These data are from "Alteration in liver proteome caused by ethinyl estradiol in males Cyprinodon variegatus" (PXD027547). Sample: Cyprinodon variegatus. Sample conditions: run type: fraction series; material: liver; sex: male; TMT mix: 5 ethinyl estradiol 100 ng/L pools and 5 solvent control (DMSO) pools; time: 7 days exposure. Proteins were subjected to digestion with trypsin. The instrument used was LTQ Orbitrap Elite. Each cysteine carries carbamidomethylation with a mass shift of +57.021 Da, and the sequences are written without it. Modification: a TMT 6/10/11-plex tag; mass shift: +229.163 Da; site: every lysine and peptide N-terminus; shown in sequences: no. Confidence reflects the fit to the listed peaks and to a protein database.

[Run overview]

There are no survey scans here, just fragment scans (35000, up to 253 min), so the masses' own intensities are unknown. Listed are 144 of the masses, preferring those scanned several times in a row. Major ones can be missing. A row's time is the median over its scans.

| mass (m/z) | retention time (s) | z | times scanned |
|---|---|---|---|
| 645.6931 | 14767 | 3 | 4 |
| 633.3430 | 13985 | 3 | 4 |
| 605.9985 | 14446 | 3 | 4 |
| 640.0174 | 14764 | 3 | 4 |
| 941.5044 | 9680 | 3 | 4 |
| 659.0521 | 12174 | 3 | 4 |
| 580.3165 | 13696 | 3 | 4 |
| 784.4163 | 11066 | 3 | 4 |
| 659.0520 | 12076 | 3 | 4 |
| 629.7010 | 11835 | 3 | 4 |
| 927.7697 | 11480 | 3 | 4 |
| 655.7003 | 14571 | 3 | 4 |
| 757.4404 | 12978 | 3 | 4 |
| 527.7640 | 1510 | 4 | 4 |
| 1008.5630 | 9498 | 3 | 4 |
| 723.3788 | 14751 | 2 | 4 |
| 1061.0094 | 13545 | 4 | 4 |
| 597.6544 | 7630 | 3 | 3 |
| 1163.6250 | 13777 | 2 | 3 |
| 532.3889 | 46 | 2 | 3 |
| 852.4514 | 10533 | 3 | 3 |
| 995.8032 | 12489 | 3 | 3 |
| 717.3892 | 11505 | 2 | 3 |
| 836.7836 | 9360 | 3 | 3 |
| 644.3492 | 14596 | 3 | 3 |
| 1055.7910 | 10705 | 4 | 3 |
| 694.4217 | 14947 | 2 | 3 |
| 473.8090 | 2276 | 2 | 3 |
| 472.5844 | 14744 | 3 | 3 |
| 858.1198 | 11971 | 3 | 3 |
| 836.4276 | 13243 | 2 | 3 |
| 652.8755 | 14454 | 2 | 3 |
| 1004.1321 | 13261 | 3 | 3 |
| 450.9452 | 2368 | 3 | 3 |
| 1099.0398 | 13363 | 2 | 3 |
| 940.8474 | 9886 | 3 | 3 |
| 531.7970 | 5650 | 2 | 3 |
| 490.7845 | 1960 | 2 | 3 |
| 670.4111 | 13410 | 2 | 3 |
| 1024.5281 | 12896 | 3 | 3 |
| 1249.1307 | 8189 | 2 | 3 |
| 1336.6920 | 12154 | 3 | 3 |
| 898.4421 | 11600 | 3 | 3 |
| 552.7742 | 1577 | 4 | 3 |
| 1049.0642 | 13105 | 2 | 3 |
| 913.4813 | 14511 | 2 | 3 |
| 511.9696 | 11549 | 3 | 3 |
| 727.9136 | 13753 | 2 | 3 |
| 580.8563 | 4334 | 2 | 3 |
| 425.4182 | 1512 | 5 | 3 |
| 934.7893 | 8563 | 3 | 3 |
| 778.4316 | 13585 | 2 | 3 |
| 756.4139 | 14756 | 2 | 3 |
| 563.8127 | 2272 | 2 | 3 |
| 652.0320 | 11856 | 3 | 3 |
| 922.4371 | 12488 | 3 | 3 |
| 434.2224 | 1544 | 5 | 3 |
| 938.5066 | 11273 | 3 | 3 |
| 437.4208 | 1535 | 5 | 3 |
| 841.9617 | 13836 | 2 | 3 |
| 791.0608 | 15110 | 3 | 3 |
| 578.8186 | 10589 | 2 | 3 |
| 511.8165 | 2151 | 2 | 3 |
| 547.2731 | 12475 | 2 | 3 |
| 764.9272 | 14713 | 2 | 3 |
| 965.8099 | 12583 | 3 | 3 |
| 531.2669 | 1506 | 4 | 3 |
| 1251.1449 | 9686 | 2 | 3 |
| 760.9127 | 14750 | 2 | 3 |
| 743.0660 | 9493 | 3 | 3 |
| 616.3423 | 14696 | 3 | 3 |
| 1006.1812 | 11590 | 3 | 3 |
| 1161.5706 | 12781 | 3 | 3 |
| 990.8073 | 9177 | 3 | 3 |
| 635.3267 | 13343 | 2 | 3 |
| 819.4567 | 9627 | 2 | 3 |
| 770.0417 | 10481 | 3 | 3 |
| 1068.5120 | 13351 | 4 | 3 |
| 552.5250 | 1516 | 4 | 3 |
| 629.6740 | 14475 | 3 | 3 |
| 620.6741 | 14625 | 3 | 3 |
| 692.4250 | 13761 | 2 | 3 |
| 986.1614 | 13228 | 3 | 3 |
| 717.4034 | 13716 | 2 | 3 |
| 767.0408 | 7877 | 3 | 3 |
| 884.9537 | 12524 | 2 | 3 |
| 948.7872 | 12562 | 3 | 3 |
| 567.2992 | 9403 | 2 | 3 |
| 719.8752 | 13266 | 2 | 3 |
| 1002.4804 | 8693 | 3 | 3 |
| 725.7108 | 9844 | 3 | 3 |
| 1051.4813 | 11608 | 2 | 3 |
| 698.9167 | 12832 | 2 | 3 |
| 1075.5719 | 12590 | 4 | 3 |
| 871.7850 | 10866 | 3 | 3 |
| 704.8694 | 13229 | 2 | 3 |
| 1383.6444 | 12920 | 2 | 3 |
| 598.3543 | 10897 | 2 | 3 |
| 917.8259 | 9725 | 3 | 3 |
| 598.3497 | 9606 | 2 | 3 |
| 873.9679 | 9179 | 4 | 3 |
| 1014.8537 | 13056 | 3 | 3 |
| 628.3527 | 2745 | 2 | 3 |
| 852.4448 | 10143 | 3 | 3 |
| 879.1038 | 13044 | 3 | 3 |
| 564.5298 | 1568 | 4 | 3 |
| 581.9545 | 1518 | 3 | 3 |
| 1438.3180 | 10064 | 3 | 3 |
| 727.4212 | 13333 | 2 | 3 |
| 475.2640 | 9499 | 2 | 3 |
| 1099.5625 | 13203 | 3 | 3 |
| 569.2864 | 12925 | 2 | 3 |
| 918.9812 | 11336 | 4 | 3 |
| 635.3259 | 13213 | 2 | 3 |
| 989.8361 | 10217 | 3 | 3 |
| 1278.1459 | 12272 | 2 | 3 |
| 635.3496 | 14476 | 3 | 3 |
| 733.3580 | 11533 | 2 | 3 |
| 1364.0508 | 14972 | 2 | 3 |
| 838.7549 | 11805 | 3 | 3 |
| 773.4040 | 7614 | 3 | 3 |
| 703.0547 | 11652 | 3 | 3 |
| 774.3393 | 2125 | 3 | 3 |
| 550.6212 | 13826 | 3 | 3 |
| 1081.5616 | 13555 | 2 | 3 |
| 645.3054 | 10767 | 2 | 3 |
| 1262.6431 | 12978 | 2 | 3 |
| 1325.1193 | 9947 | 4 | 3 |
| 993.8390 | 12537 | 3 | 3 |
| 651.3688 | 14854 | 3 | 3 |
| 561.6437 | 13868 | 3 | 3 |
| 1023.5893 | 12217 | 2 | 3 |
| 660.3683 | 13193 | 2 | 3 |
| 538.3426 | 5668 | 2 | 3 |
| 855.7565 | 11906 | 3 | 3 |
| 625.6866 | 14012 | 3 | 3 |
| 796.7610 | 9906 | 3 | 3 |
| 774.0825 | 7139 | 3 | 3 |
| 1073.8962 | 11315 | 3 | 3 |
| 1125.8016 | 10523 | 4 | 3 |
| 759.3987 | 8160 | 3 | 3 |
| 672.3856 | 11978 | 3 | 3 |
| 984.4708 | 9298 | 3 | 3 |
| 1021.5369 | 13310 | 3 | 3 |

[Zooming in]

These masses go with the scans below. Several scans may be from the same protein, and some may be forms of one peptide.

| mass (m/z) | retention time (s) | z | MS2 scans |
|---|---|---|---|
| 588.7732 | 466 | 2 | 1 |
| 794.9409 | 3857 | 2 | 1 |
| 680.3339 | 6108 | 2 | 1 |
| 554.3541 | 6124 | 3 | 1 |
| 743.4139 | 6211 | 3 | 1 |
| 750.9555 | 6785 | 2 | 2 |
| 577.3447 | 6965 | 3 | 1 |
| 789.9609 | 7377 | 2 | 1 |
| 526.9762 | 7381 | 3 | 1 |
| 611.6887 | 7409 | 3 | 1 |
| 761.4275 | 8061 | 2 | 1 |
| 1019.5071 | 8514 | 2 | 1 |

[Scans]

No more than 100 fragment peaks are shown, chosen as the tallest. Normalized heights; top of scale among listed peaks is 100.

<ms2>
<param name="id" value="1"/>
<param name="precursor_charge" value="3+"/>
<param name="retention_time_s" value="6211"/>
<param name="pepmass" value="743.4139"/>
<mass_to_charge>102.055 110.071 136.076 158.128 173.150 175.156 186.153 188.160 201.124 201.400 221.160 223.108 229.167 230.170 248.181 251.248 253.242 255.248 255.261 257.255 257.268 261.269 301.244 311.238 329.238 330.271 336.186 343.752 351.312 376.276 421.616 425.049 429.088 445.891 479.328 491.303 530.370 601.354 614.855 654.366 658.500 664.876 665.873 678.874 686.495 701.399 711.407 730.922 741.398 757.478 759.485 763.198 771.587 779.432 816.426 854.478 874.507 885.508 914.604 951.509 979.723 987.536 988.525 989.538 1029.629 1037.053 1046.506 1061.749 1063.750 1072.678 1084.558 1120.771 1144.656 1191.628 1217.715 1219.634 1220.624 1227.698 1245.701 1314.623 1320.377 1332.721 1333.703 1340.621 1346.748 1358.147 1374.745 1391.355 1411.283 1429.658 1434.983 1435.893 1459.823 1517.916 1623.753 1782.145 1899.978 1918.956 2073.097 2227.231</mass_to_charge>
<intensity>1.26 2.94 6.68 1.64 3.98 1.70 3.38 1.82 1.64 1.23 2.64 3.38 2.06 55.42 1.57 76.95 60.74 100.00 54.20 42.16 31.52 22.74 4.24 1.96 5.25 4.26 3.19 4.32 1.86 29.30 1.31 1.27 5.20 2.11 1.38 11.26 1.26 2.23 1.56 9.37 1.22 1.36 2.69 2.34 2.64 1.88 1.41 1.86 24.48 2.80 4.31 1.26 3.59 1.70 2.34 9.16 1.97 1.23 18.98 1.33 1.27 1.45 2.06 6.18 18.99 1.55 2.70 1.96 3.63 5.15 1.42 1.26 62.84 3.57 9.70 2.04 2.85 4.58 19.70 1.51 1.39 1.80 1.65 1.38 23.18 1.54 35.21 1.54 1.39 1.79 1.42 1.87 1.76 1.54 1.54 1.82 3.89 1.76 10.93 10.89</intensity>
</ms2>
Putative peptide: VKLDDDTEISYDK, 0.99
Assignments: 102.06 = immonium E, 136.08 = immonium Y, 230.17 = cleaved tag, 301.24 = a1, 329.24 = b1, 343.75 = b2^2, 376.28 = y1, 491.30 = y2, 654.37 = y3, 658.50 = a2, 678.87 = b8-H2O^2, 686.50 = b2, 701.40 = internal KLDD, 741.40 = y4, 771.59 = a3, 779.43 = b10-NH3^2, 854.48 = y5, 914.60 = b4, 1029.63 = b5, 1084.56 = y7, 1144.66 = b6, 1217.72 = a7, 1227.70 = b7-H2O, 1245.70 = b7, 1314.62 = y9, 1346.75 = a8, 1374.75 = b8, 1429.66 = y10, 1899.98 = y12

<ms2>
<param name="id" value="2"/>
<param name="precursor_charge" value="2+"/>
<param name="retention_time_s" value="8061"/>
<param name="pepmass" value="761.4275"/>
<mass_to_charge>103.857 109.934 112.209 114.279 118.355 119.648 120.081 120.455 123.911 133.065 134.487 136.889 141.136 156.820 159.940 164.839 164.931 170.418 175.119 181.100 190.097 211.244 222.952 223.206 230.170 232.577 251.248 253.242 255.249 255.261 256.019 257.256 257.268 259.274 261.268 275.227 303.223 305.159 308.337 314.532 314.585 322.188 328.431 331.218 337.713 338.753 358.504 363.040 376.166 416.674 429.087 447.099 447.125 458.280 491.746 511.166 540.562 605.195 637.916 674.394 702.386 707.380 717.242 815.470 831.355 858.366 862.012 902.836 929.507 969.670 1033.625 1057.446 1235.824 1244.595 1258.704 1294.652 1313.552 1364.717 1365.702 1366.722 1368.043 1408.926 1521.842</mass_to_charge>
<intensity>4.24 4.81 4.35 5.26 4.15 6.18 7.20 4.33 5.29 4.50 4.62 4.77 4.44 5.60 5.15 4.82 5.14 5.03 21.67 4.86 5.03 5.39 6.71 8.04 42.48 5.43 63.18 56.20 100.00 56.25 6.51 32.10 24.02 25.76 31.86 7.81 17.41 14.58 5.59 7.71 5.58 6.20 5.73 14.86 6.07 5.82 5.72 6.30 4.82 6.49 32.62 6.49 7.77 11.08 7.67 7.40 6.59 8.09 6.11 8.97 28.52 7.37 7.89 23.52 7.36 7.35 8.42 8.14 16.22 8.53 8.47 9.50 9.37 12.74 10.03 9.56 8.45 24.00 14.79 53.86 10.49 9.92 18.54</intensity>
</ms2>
Putative peptide: TLEELNIGTFR, 0.90
Assignments: 120.08 = immonium F, 175.12 = y1, 230.17 = cleaved tag, 303.22 = a1, 305.16 = y2-NH3, 322.19 = y2, 331.22 = b1, 674.39 = a4, 702.39 = b4, 707.38 = y6, 815.47 = b5, 929.51 = b6, 1521.84 = p

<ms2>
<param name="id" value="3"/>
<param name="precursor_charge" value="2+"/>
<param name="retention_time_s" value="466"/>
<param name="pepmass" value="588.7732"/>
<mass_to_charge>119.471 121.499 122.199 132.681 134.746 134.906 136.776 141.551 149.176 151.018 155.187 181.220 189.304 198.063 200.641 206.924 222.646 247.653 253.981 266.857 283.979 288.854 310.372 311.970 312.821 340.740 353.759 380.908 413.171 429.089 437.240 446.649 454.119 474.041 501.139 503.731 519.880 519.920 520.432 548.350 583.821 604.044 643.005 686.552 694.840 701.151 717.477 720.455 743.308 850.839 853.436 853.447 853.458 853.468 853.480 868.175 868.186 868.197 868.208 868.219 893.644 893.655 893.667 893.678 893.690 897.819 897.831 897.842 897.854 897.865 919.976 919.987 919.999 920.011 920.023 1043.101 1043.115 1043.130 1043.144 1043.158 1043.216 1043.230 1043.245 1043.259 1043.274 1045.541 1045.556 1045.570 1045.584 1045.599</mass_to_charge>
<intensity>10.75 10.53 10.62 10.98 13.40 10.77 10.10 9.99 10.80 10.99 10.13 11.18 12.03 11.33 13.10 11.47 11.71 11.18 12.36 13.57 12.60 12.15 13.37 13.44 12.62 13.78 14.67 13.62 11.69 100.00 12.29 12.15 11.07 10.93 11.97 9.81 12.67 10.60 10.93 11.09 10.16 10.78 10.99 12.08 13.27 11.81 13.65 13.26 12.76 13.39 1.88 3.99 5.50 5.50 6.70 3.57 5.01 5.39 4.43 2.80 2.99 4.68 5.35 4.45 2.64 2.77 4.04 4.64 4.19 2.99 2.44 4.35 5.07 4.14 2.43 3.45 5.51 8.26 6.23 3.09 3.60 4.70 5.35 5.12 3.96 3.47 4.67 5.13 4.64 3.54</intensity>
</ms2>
Putative peptide: none found

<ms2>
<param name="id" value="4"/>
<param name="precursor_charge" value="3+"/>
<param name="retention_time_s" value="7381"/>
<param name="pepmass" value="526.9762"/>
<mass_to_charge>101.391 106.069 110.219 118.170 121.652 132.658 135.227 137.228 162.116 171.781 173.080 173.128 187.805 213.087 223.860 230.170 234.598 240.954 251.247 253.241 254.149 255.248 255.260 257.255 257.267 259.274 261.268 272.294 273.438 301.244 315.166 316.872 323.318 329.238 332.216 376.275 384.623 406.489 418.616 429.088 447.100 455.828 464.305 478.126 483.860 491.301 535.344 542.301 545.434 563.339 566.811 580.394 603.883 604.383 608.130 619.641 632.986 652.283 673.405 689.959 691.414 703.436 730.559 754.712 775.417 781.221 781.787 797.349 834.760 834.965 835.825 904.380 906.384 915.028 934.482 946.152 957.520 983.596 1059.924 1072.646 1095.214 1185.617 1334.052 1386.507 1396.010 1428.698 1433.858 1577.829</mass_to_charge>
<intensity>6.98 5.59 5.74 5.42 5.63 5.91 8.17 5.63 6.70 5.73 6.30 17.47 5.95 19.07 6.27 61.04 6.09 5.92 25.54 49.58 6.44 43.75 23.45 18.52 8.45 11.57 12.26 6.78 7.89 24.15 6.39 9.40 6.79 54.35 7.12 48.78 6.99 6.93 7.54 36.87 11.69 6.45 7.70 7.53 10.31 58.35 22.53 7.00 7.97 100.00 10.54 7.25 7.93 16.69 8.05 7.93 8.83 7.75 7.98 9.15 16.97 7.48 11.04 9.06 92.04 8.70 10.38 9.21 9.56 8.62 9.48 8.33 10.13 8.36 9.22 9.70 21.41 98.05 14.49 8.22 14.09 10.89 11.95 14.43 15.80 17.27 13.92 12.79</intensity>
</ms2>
Putative peptide: VYAPDLSIDK, 0.99
Assignments: 230.17 = cleaved tag, 301.24 = a1, 329.24 = b1, 376.28 = y1, 464.31 = a2, 491.30 = y2, 535.34 = a3, 563.34 = b3, 604.38 = y3, 673.41 = y4-H2O, 691.41 = y4, 775.42 = b5, 957.52 = b7-H2O

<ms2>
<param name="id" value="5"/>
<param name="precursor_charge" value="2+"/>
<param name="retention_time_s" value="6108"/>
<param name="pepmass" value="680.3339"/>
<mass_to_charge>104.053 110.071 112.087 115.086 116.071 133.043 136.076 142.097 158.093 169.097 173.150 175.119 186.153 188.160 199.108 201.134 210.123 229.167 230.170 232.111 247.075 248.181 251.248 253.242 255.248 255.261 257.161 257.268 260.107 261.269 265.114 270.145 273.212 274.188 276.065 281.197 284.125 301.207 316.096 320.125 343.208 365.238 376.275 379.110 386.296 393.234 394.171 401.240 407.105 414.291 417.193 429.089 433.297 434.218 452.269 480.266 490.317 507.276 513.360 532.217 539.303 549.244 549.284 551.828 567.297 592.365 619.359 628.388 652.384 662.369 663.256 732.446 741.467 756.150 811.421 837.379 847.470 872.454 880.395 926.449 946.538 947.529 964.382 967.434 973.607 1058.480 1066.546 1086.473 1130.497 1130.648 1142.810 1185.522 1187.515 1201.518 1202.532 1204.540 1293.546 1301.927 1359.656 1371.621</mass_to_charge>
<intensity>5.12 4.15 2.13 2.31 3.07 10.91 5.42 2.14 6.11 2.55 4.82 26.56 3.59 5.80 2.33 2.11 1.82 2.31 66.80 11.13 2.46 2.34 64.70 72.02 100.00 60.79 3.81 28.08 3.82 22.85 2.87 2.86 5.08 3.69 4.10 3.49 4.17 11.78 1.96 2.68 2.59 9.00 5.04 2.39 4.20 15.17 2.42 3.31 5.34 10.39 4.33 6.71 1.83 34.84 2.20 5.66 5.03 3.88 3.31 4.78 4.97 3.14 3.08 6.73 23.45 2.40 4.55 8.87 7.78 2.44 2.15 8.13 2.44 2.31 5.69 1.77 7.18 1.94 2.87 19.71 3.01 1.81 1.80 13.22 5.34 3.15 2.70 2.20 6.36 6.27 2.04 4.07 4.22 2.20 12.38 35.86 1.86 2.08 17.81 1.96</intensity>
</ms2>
Putative peptide: YSSIMDCVR, 0.99
Assignments: 104.05 = immonium M, 112.09 = immonium R-NH3, 133.04 = immonium C(cam), 136.08 = immonium Y, 158.09 = y1-NH3, 175.12 = y1, 230.17 = cleaved tag, 257.16 = y2-NH3, 274.19 = y2, 365.24 = a1, 393.23 = b1, 407.11 = internal MDC, 417.19 = y3-NH3, 434.22 = y3, 452.27 = a2, 480.27 = b2, 532.22 = y4-NH3, 539.30 = a3, 549.24 = y4, 549.28 = b3-H2O, 567.30 = b3, 662.37 = b4-H2O, 663.26 = y5-NH3, 811.42 = b5, 880.40 = y7, 926.45 = b6, 967.43 = y8, 1058.48 = a7, 1086.47 = b7, 1359.66 = p

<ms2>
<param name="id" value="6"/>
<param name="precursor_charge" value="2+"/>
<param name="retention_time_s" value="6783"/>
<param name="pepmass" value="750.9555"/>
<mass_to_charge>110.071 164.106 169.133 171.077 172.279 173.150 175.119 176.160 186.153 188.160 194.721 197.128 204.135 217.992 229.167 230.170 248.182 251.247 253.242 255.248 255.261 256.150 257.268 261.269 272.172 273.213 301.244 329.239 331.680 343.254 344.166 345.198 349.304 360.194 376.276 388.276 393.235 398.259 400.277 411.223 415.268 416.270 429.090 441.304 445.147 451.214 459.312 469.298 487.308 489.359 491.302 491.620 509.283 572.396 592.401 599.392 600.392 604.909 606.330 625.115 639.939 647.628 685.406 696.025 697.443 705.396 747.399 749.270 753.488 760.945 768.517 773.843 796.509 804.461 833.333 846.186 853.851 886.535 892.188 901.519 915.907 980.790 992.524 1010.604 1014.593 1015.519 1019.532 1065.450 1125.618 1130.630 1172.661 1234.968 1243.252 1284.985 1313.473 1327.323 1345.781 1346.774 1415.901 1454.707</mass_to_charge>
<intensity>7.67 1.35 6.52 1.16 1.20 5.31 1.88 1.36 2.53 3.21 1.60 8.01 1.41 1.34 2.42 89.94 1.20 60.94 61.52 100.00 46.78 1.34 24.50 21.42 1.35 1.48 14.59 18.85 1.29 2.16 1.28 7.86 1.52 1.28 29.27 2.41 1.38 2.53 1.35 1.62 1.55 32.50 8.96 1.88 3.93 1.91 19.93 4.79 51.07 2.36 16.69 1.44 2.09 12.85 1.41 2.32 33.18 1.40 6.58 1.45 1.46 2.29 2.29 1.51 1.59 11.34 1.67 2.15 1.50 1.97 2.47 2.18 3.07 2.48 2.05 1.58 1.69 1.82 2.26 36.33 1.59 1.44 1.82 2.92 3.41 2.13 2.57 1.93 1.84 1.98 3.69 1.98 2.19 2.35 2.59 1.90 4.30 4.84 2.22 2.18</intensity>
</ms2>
Putative peptide: VSALPVVDDK, 0.99
Assignments: 230.17 = cleaved tag, 301.24 = a1, 329.24 = b1, 376.28 = y1, 388.28 = a2, 398.26 = b2-H2O, 411.22 = internal PVVD, 416.27 = b2, 459.31 = a3, 469.30 = b3-H2O, 487.31 = b3, 491.30 = y2, 572.40 = a4, 600.39 = b4, 606.33 = y3, 697.44 = b5, 705.40 = y4, 768.52 = a6, 796.51 = b6, 804.46 = y5, 901.52 = y6, 1010.60 = b8, 1014.59 = y7, 1172.66 = y9

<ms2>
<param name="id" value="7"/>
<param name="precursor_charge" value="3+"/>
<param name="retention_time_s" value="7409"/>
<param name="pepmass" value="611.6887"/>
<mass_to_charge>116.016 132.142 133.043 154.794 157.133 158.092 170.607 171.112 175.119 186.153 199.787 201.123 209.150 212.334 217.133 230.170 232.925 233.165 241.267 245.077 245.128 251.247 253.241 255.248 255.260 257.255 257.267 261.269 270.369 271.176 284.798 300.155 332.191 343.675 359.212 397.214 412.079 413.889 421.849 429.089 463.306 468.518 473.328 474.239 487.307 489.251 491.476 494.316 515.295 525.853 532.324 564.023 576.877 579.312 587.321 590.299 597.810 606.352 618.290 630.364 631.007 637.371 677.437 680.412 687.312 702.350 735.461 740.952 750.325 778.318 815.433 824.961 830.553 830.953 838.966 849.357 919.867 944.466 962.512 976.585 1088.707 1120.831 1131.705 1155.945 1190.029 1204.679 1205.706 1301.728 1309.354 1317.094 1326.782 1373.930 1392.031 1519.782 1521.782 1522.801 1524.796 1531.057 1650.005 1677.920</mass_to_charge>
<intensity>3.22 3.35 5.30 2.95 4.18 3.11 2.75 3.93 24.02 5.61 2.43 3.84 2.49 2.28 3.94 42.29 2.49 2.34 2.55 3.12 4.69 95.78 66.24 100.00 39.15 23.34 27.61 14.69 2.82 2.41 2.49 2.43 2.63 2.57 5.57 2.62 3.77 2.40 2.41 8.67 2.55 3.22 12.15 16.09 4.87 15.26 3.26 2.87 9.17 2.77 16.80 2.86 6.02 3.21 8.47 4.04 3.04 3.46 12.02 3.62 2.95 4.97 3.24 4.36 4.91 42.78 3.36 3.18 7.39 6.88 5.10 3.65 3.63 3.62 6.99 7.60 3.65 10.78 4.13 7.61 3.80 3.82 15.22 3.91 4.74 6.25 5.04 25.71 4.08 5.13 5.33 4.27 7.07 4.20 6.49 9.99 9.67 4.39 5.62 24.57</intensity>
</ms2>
Putative peptide: EDLDLEKPFLR, 0.99
Assignments: 158.09 = y1-NH3, 175.12 = y1, 230.17 = cleaved tag, 271.18 = y2-NH3, 359.21 = b1, 474.24 = b2, 515.30 = y4-NH3, 532.32 = y4, 587.32 = b3, 680.41 = y9^2, 702.35 = b4, 815.43 = b5, 1131.71 = y7, 1301.73 = b7
Further peaks fit a co-eluting peptide: GSDECAIESIAVAARPIPK (4+, m/z 611.34): 473.33 = y2, 489.25 = b3, 618.29 = b4, 778.32 = b5, 849.36 = b6

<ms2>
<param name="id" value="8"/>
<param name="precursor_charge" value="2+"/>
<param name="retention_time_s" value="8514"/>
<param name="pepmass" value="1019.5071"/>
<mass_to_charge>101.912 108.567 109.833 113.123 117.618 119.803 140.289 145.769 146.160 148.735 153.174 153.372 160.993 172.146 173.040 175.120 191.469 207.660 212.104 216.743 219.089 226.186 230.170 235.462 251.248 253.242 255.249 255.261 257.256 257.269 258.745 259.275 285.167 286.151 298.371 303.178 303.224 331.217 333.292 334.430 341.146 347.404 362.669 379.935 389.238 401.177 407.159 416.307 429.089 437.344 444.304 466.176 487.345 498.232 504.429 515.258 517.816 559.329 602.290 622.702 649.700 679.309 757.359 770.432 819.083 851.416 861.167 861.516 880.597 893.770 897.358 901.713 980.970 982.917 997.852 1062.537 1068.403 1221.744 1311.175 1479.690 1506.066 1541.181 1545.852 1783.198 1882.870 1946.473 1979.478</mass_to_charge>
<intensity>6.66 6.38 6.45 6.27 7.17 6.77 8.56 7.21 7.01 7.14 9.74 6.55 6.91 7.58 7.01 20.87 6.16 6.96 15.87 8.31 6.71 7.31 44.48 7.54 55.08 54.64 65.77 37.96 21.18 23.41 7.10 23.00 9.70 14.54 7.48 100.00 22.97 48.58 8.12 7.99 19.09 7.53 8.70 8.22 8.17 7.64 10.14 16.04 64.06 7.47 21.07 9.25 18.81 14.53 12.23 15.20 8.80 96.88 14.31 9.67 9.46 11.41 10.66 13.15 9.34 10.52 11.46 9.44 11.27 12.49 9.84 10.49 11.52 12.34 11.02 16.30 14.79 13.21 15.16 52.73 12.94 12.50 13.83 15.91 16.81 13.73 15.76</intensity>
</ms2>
Putative peptide: TLDPNEYFNLSPDQR, 0.99
Assignments: 175.12 = y1, 230.17 = cleaved tag, 285.17 = y2-H2O, 286.15 = y2-NH3, 303.18 = y2, 303.22 = a1, 331.22 = b1, 341.15 = internal PNE, 401.18 = y3-NH3, 407.16 = internal NEY, 416.31 = a2, 444.30 = b2, 498.23 = y4-NH3, 515.26 = y4, 559.33 = b3, 602.29 = y5, 770.43 = b5, 1062.54 = b7, 1479.69 = y12

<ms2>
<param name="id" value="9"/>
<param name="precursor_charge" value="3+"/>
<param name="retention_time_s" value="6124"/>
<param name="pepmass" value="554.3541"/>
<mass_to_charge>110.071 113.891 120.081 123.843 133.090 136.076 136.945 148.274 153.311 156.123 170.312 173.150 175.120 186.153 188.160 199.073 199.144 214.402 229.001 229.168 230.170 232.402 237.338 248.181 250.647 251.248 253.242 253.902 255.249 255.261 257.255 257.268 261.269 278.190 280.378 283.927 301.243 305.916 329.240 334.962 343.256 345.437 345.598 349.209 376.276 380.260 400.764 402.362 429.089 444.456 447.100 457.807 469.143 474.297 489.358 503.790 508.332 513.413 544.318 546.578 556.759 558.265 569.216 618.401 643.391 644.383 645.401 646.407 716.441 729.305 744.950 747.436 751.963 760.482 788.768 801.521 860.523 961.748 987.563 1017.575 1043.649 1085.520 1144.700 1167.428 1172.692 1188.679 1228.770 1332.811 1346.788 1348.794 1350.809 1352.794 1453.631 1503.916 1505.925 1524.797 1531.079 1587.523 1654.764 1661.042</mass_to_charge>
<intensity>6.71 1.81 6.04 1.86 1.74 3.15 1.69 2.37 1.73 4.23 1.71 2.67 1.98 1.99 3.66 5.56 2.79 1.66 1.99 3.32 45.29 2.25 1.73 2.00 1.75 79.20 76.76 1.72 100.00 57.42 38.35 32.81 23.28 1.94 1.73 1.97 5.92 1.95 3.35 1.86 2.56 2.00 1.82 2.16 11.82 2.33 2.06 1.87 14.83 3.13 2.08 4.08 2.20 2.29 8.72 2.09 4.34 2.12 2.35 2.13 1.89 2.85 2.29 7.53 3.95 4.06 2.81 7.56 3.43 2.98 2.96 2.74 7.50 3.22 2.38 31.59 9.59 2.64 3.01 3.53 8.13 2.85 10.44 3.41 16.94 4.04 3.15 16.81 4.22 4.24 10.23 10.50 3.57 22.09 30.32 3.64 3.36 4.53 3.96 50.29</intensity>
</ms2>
Putative peptide: VKDLEELK, 0.90
Assignments: 230.17 = cleaved tag, 301.24 = a1, 329.24 = b1, 376.28 = y1, 457.81 = b4^2, 489.36 = y2, 618.40 = y3, 643.39 = b7^2, 747.44 = y4, 801.52 = b3, 860.52 = y5, 1043.65 = b5, 1144.70 = a6, 1172.69 = b6, 1332.81 = y7, 1661.04 = p

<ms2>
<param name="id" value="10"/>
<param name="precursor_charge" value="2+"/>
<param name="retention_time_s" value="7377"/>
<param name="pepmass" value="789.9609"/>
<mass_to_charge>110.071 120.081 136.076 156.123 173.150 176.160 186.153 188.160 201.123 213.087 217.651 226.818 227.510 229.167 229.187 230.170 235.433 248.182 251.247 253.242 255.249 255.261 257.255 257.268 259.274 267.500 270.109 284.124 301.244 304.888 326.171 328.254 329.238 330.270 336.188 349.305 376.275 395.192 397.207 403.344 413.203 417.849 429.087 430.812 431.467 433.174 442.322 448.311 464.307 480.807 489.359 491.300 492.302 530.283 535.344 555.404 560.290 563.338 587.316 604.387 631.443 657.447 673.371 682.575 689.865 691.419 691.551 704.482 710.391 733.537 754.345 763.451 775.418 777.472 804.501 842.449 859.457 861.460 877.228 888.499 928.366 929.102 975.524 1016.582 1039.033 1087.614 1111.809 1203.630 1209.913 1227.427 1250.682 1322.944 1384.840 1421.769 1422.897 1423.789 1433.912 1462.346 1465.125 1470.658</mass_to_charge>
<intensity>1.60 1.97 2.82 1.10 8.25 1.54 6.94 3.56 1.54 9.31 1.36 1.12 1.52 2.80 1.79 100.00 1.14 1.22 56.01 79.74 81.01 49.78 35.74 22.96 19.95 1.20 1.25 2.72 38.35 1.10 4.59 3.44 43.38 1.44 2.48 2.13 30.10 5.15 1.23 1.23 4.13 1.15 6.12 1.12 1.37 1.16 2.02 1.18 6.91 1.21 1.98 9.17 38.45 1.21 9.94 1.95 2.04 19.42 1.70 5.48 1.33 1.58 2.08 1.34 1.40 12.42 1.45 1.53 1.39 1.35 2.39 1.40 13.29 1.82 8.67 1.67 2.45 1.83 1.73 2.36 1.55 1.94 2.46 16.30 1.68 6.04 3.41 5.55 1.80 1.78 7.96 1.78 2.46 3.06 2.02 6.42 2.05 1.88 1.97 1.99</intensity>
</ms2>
Same neutral mass as scan 4, in a different charge state and at about the same time. Shared peaks include that scan's b1, b3, b5, y1, y2, y3 and y4.
Putative peptide: VYAPDLSIDK, 0.99
Assignments: 136.08 = immonium Y, 230.17 = cleaved tag, 284.12 = internal APD, 301.24 = a1, 326.17 = internal PDL, 329.24 = b1, 376.28 = y1, 397.21 = internal APDL, 413.20 = internal PDLS, 464.31 = a2, 491.30 = y2, 492.30 = b2, 535.34 = a3, 563.34 = b3, 604.39 = y3, 691.42 = y4, 775.42 = b5, 804.50 = y5, 888.50 = b6, 1016.58 = y7, 1087.61 = y8, 1250.68 = y9

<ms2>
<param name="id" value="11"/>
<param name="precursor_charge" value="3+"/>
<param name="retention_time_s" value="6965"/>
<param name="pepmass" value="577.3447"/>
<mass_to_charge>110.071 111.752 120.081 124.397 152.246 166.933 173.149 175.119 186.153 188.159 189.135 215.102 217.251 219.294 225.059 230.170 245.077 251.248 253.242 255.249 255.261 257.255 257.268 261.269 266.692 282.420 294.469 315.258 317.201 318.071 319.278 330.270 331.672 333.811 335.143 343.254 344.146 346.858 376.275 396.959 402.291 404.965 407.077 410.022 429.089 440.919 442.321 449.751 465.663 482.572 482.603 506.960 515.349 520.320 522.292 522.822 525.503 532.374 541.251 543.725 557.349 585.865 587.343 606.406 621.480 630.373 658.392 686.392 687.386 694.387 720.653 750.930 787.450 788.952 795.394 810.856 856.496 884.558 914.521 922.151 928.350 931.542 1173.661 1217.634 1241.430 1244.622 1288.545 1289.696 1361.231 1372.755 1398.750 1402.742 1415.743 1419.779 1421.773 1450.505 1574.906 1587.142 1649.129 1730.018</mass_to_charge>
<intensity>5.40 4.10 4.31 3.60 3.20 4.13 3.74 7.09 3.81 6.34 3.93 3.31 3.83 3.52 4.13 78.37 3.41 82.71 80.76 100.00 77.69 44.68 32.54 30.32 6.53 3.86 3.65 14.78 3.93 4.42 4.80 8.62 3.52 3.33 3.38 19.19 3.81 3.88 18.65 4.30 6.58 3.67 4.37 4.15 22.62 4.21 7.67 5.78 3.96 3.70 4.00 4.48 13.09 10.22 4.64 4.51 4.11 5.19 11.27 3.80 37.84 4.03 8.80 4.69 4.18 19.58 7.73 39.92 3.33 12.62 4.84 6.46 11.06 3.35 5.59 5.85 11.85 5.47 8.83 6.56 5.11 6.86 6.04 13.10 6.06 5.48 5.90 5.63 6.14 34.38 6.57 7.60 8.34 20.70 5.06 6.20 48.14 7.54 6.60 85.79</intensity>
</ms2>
Putative peptide: LVDELGNLDRK, 0.99
Assignments: 230.17 = cleaved tag, 266.69 = y2^2, 315.26 = a1, 343.25 = b1, 376.28 = y1, 442.32 = b2, 515.35 = y2-NH3, 522.82 = y7^2, 532.37 = y2, 557.35 = b3, 587.34 = y8^2, 630.37 = y3-NH3, 658.39 = a4, 686.39 = b4, 694.39 = y10^2, 856.50 = b6, 914.52 = y6-NH3, 931.54 = y6, 1730.02 = p

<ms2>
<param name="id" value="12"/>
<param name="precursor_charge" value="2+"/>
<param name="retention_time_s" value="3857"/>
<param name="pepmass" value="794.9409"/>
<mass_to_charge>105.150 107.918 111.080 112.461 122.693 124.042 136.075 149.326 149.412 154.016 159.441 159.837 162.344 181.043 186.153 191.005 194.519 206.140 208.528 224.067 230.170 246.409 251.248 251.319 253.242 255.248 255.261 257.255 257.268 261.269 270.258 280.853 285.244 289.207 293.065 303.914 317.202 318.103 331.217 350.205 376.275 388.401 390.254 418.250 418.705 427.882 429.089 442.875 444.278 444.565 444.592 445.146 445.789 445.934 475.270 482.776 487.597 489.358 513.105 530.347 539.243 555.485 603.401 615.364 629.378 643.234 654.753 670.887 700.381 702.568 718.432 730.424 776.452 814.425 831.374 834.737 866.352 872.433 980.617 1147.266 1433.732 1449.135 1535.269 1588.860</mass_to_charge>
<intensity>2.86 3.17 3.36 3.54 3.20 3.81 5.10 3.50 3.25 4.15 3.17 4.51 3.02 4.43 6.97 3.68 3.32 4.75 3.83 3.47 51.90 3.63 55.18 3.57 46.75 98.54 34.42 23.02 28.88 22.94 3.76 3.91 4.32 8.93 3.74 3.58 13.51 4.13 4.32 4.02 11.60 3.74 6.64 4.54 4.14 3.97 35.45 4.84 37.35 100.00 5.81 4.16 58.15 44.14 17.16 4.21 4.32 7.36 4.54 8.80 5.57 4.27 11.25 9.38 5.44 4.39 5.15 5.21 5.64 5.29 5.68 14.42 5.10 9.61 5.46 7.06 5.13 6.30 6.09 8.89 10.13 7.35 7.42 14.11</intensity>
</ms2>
Putative peptide: STGPAGGGGDNLK, 0.90
Assignments: 230.17 = cleaved tag, 289.21 = a1, 317.20 = b1, 376.28 = y1, 390.25 = a2, 418.25 = b2, 475.27 = b3, 489.36 = y2, 603.40 = y3, 700.38 = b6, 718.43 = y4, 814.43 = b8, 1588.86 = p

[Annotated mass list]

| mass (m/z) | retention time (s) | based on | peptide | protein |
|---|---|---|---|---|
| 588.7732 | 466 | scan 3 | unknown | - |
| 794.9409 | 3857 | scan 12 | STGPAGGGGDNLK | Apoptosis-inducing factor 1, mitochondrial (A0A3Q2GLN5) |
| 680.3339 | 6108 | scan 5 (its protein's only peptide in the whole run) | YSSIMDCVR | Mitochondrial basic amino acids transporter (A0A3Q2D4B2) (rests on one peptide) |
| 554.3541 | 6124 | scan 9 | VKDLEELK | FinTRIM family, member 82 (A0A3Q2D7F3) |
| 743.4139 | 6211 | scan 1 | VKLDDDTEISYDK | Apoptosis-inducing factor 1, mitochondrial (A0A3Q2GLN5) |
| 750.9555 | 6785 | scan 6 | VSALPVVDDK | 5'-AMP-activated protein kinase subunit gamma-1 (A0A3Q2DLH6) |
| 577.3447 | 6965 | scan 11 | LVDELGNLDRK | FinTRIM family, member 82 (A0A3Q2D7F3) |
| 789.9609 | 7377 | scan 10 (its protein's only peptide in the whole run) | VYAPDLSIDK | Gamma-interferon-inducible lysosomal thiol reductase (A0A3Q2FJI5) (rests on one peptide) |
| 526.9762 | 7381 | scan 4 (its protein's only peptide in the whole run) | VYAPDLSIDK | Gamma-interferon-inducible lysosomal thiol reductase (A0A3Q2FJI5) (rests on one peptide) |
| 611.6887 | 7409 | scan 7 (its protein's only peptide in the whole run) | EDLDLEKPFLR | Ras-related protein Rab-7b (A0A3Q2DKG8) (rests on one peptide) |
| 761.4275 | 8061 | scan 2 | TLEELNIGTFR | 5'-AMP-activated protein kinase subunit gamma-1 (A0A3Q2DLH6) |
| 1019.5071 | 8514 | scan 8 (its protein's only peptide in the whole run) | TLDPNEYFNLSPDQR | NADH dehydrogenase [ubiquinone] 1 beta subcomplex subunit 4 (A0A3Q2CKD4) (rests on one peptide) |

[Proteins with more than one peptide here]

- Scans 1 and 12: 2 peptides of Apoptosis-inducing factor 1, mitochondrial (A0A3Q2GLN5). These scans cover residues 46-58 and 273-285 of its 640 residues.
- Scans 2 and 6: 2 peptides of 5'-AMP-activated protein kinase subunit gamma-1 (A0A3Q2DLH6). These scans cover residues 190-200 and 223-232 of its 334 residues.
- Scans 9 and 11: 2 peptides of FinTRIM family, member 82 (A0A3Q2D7F3). These scans cover residues 141-151 and 214-221 of its 573 residues.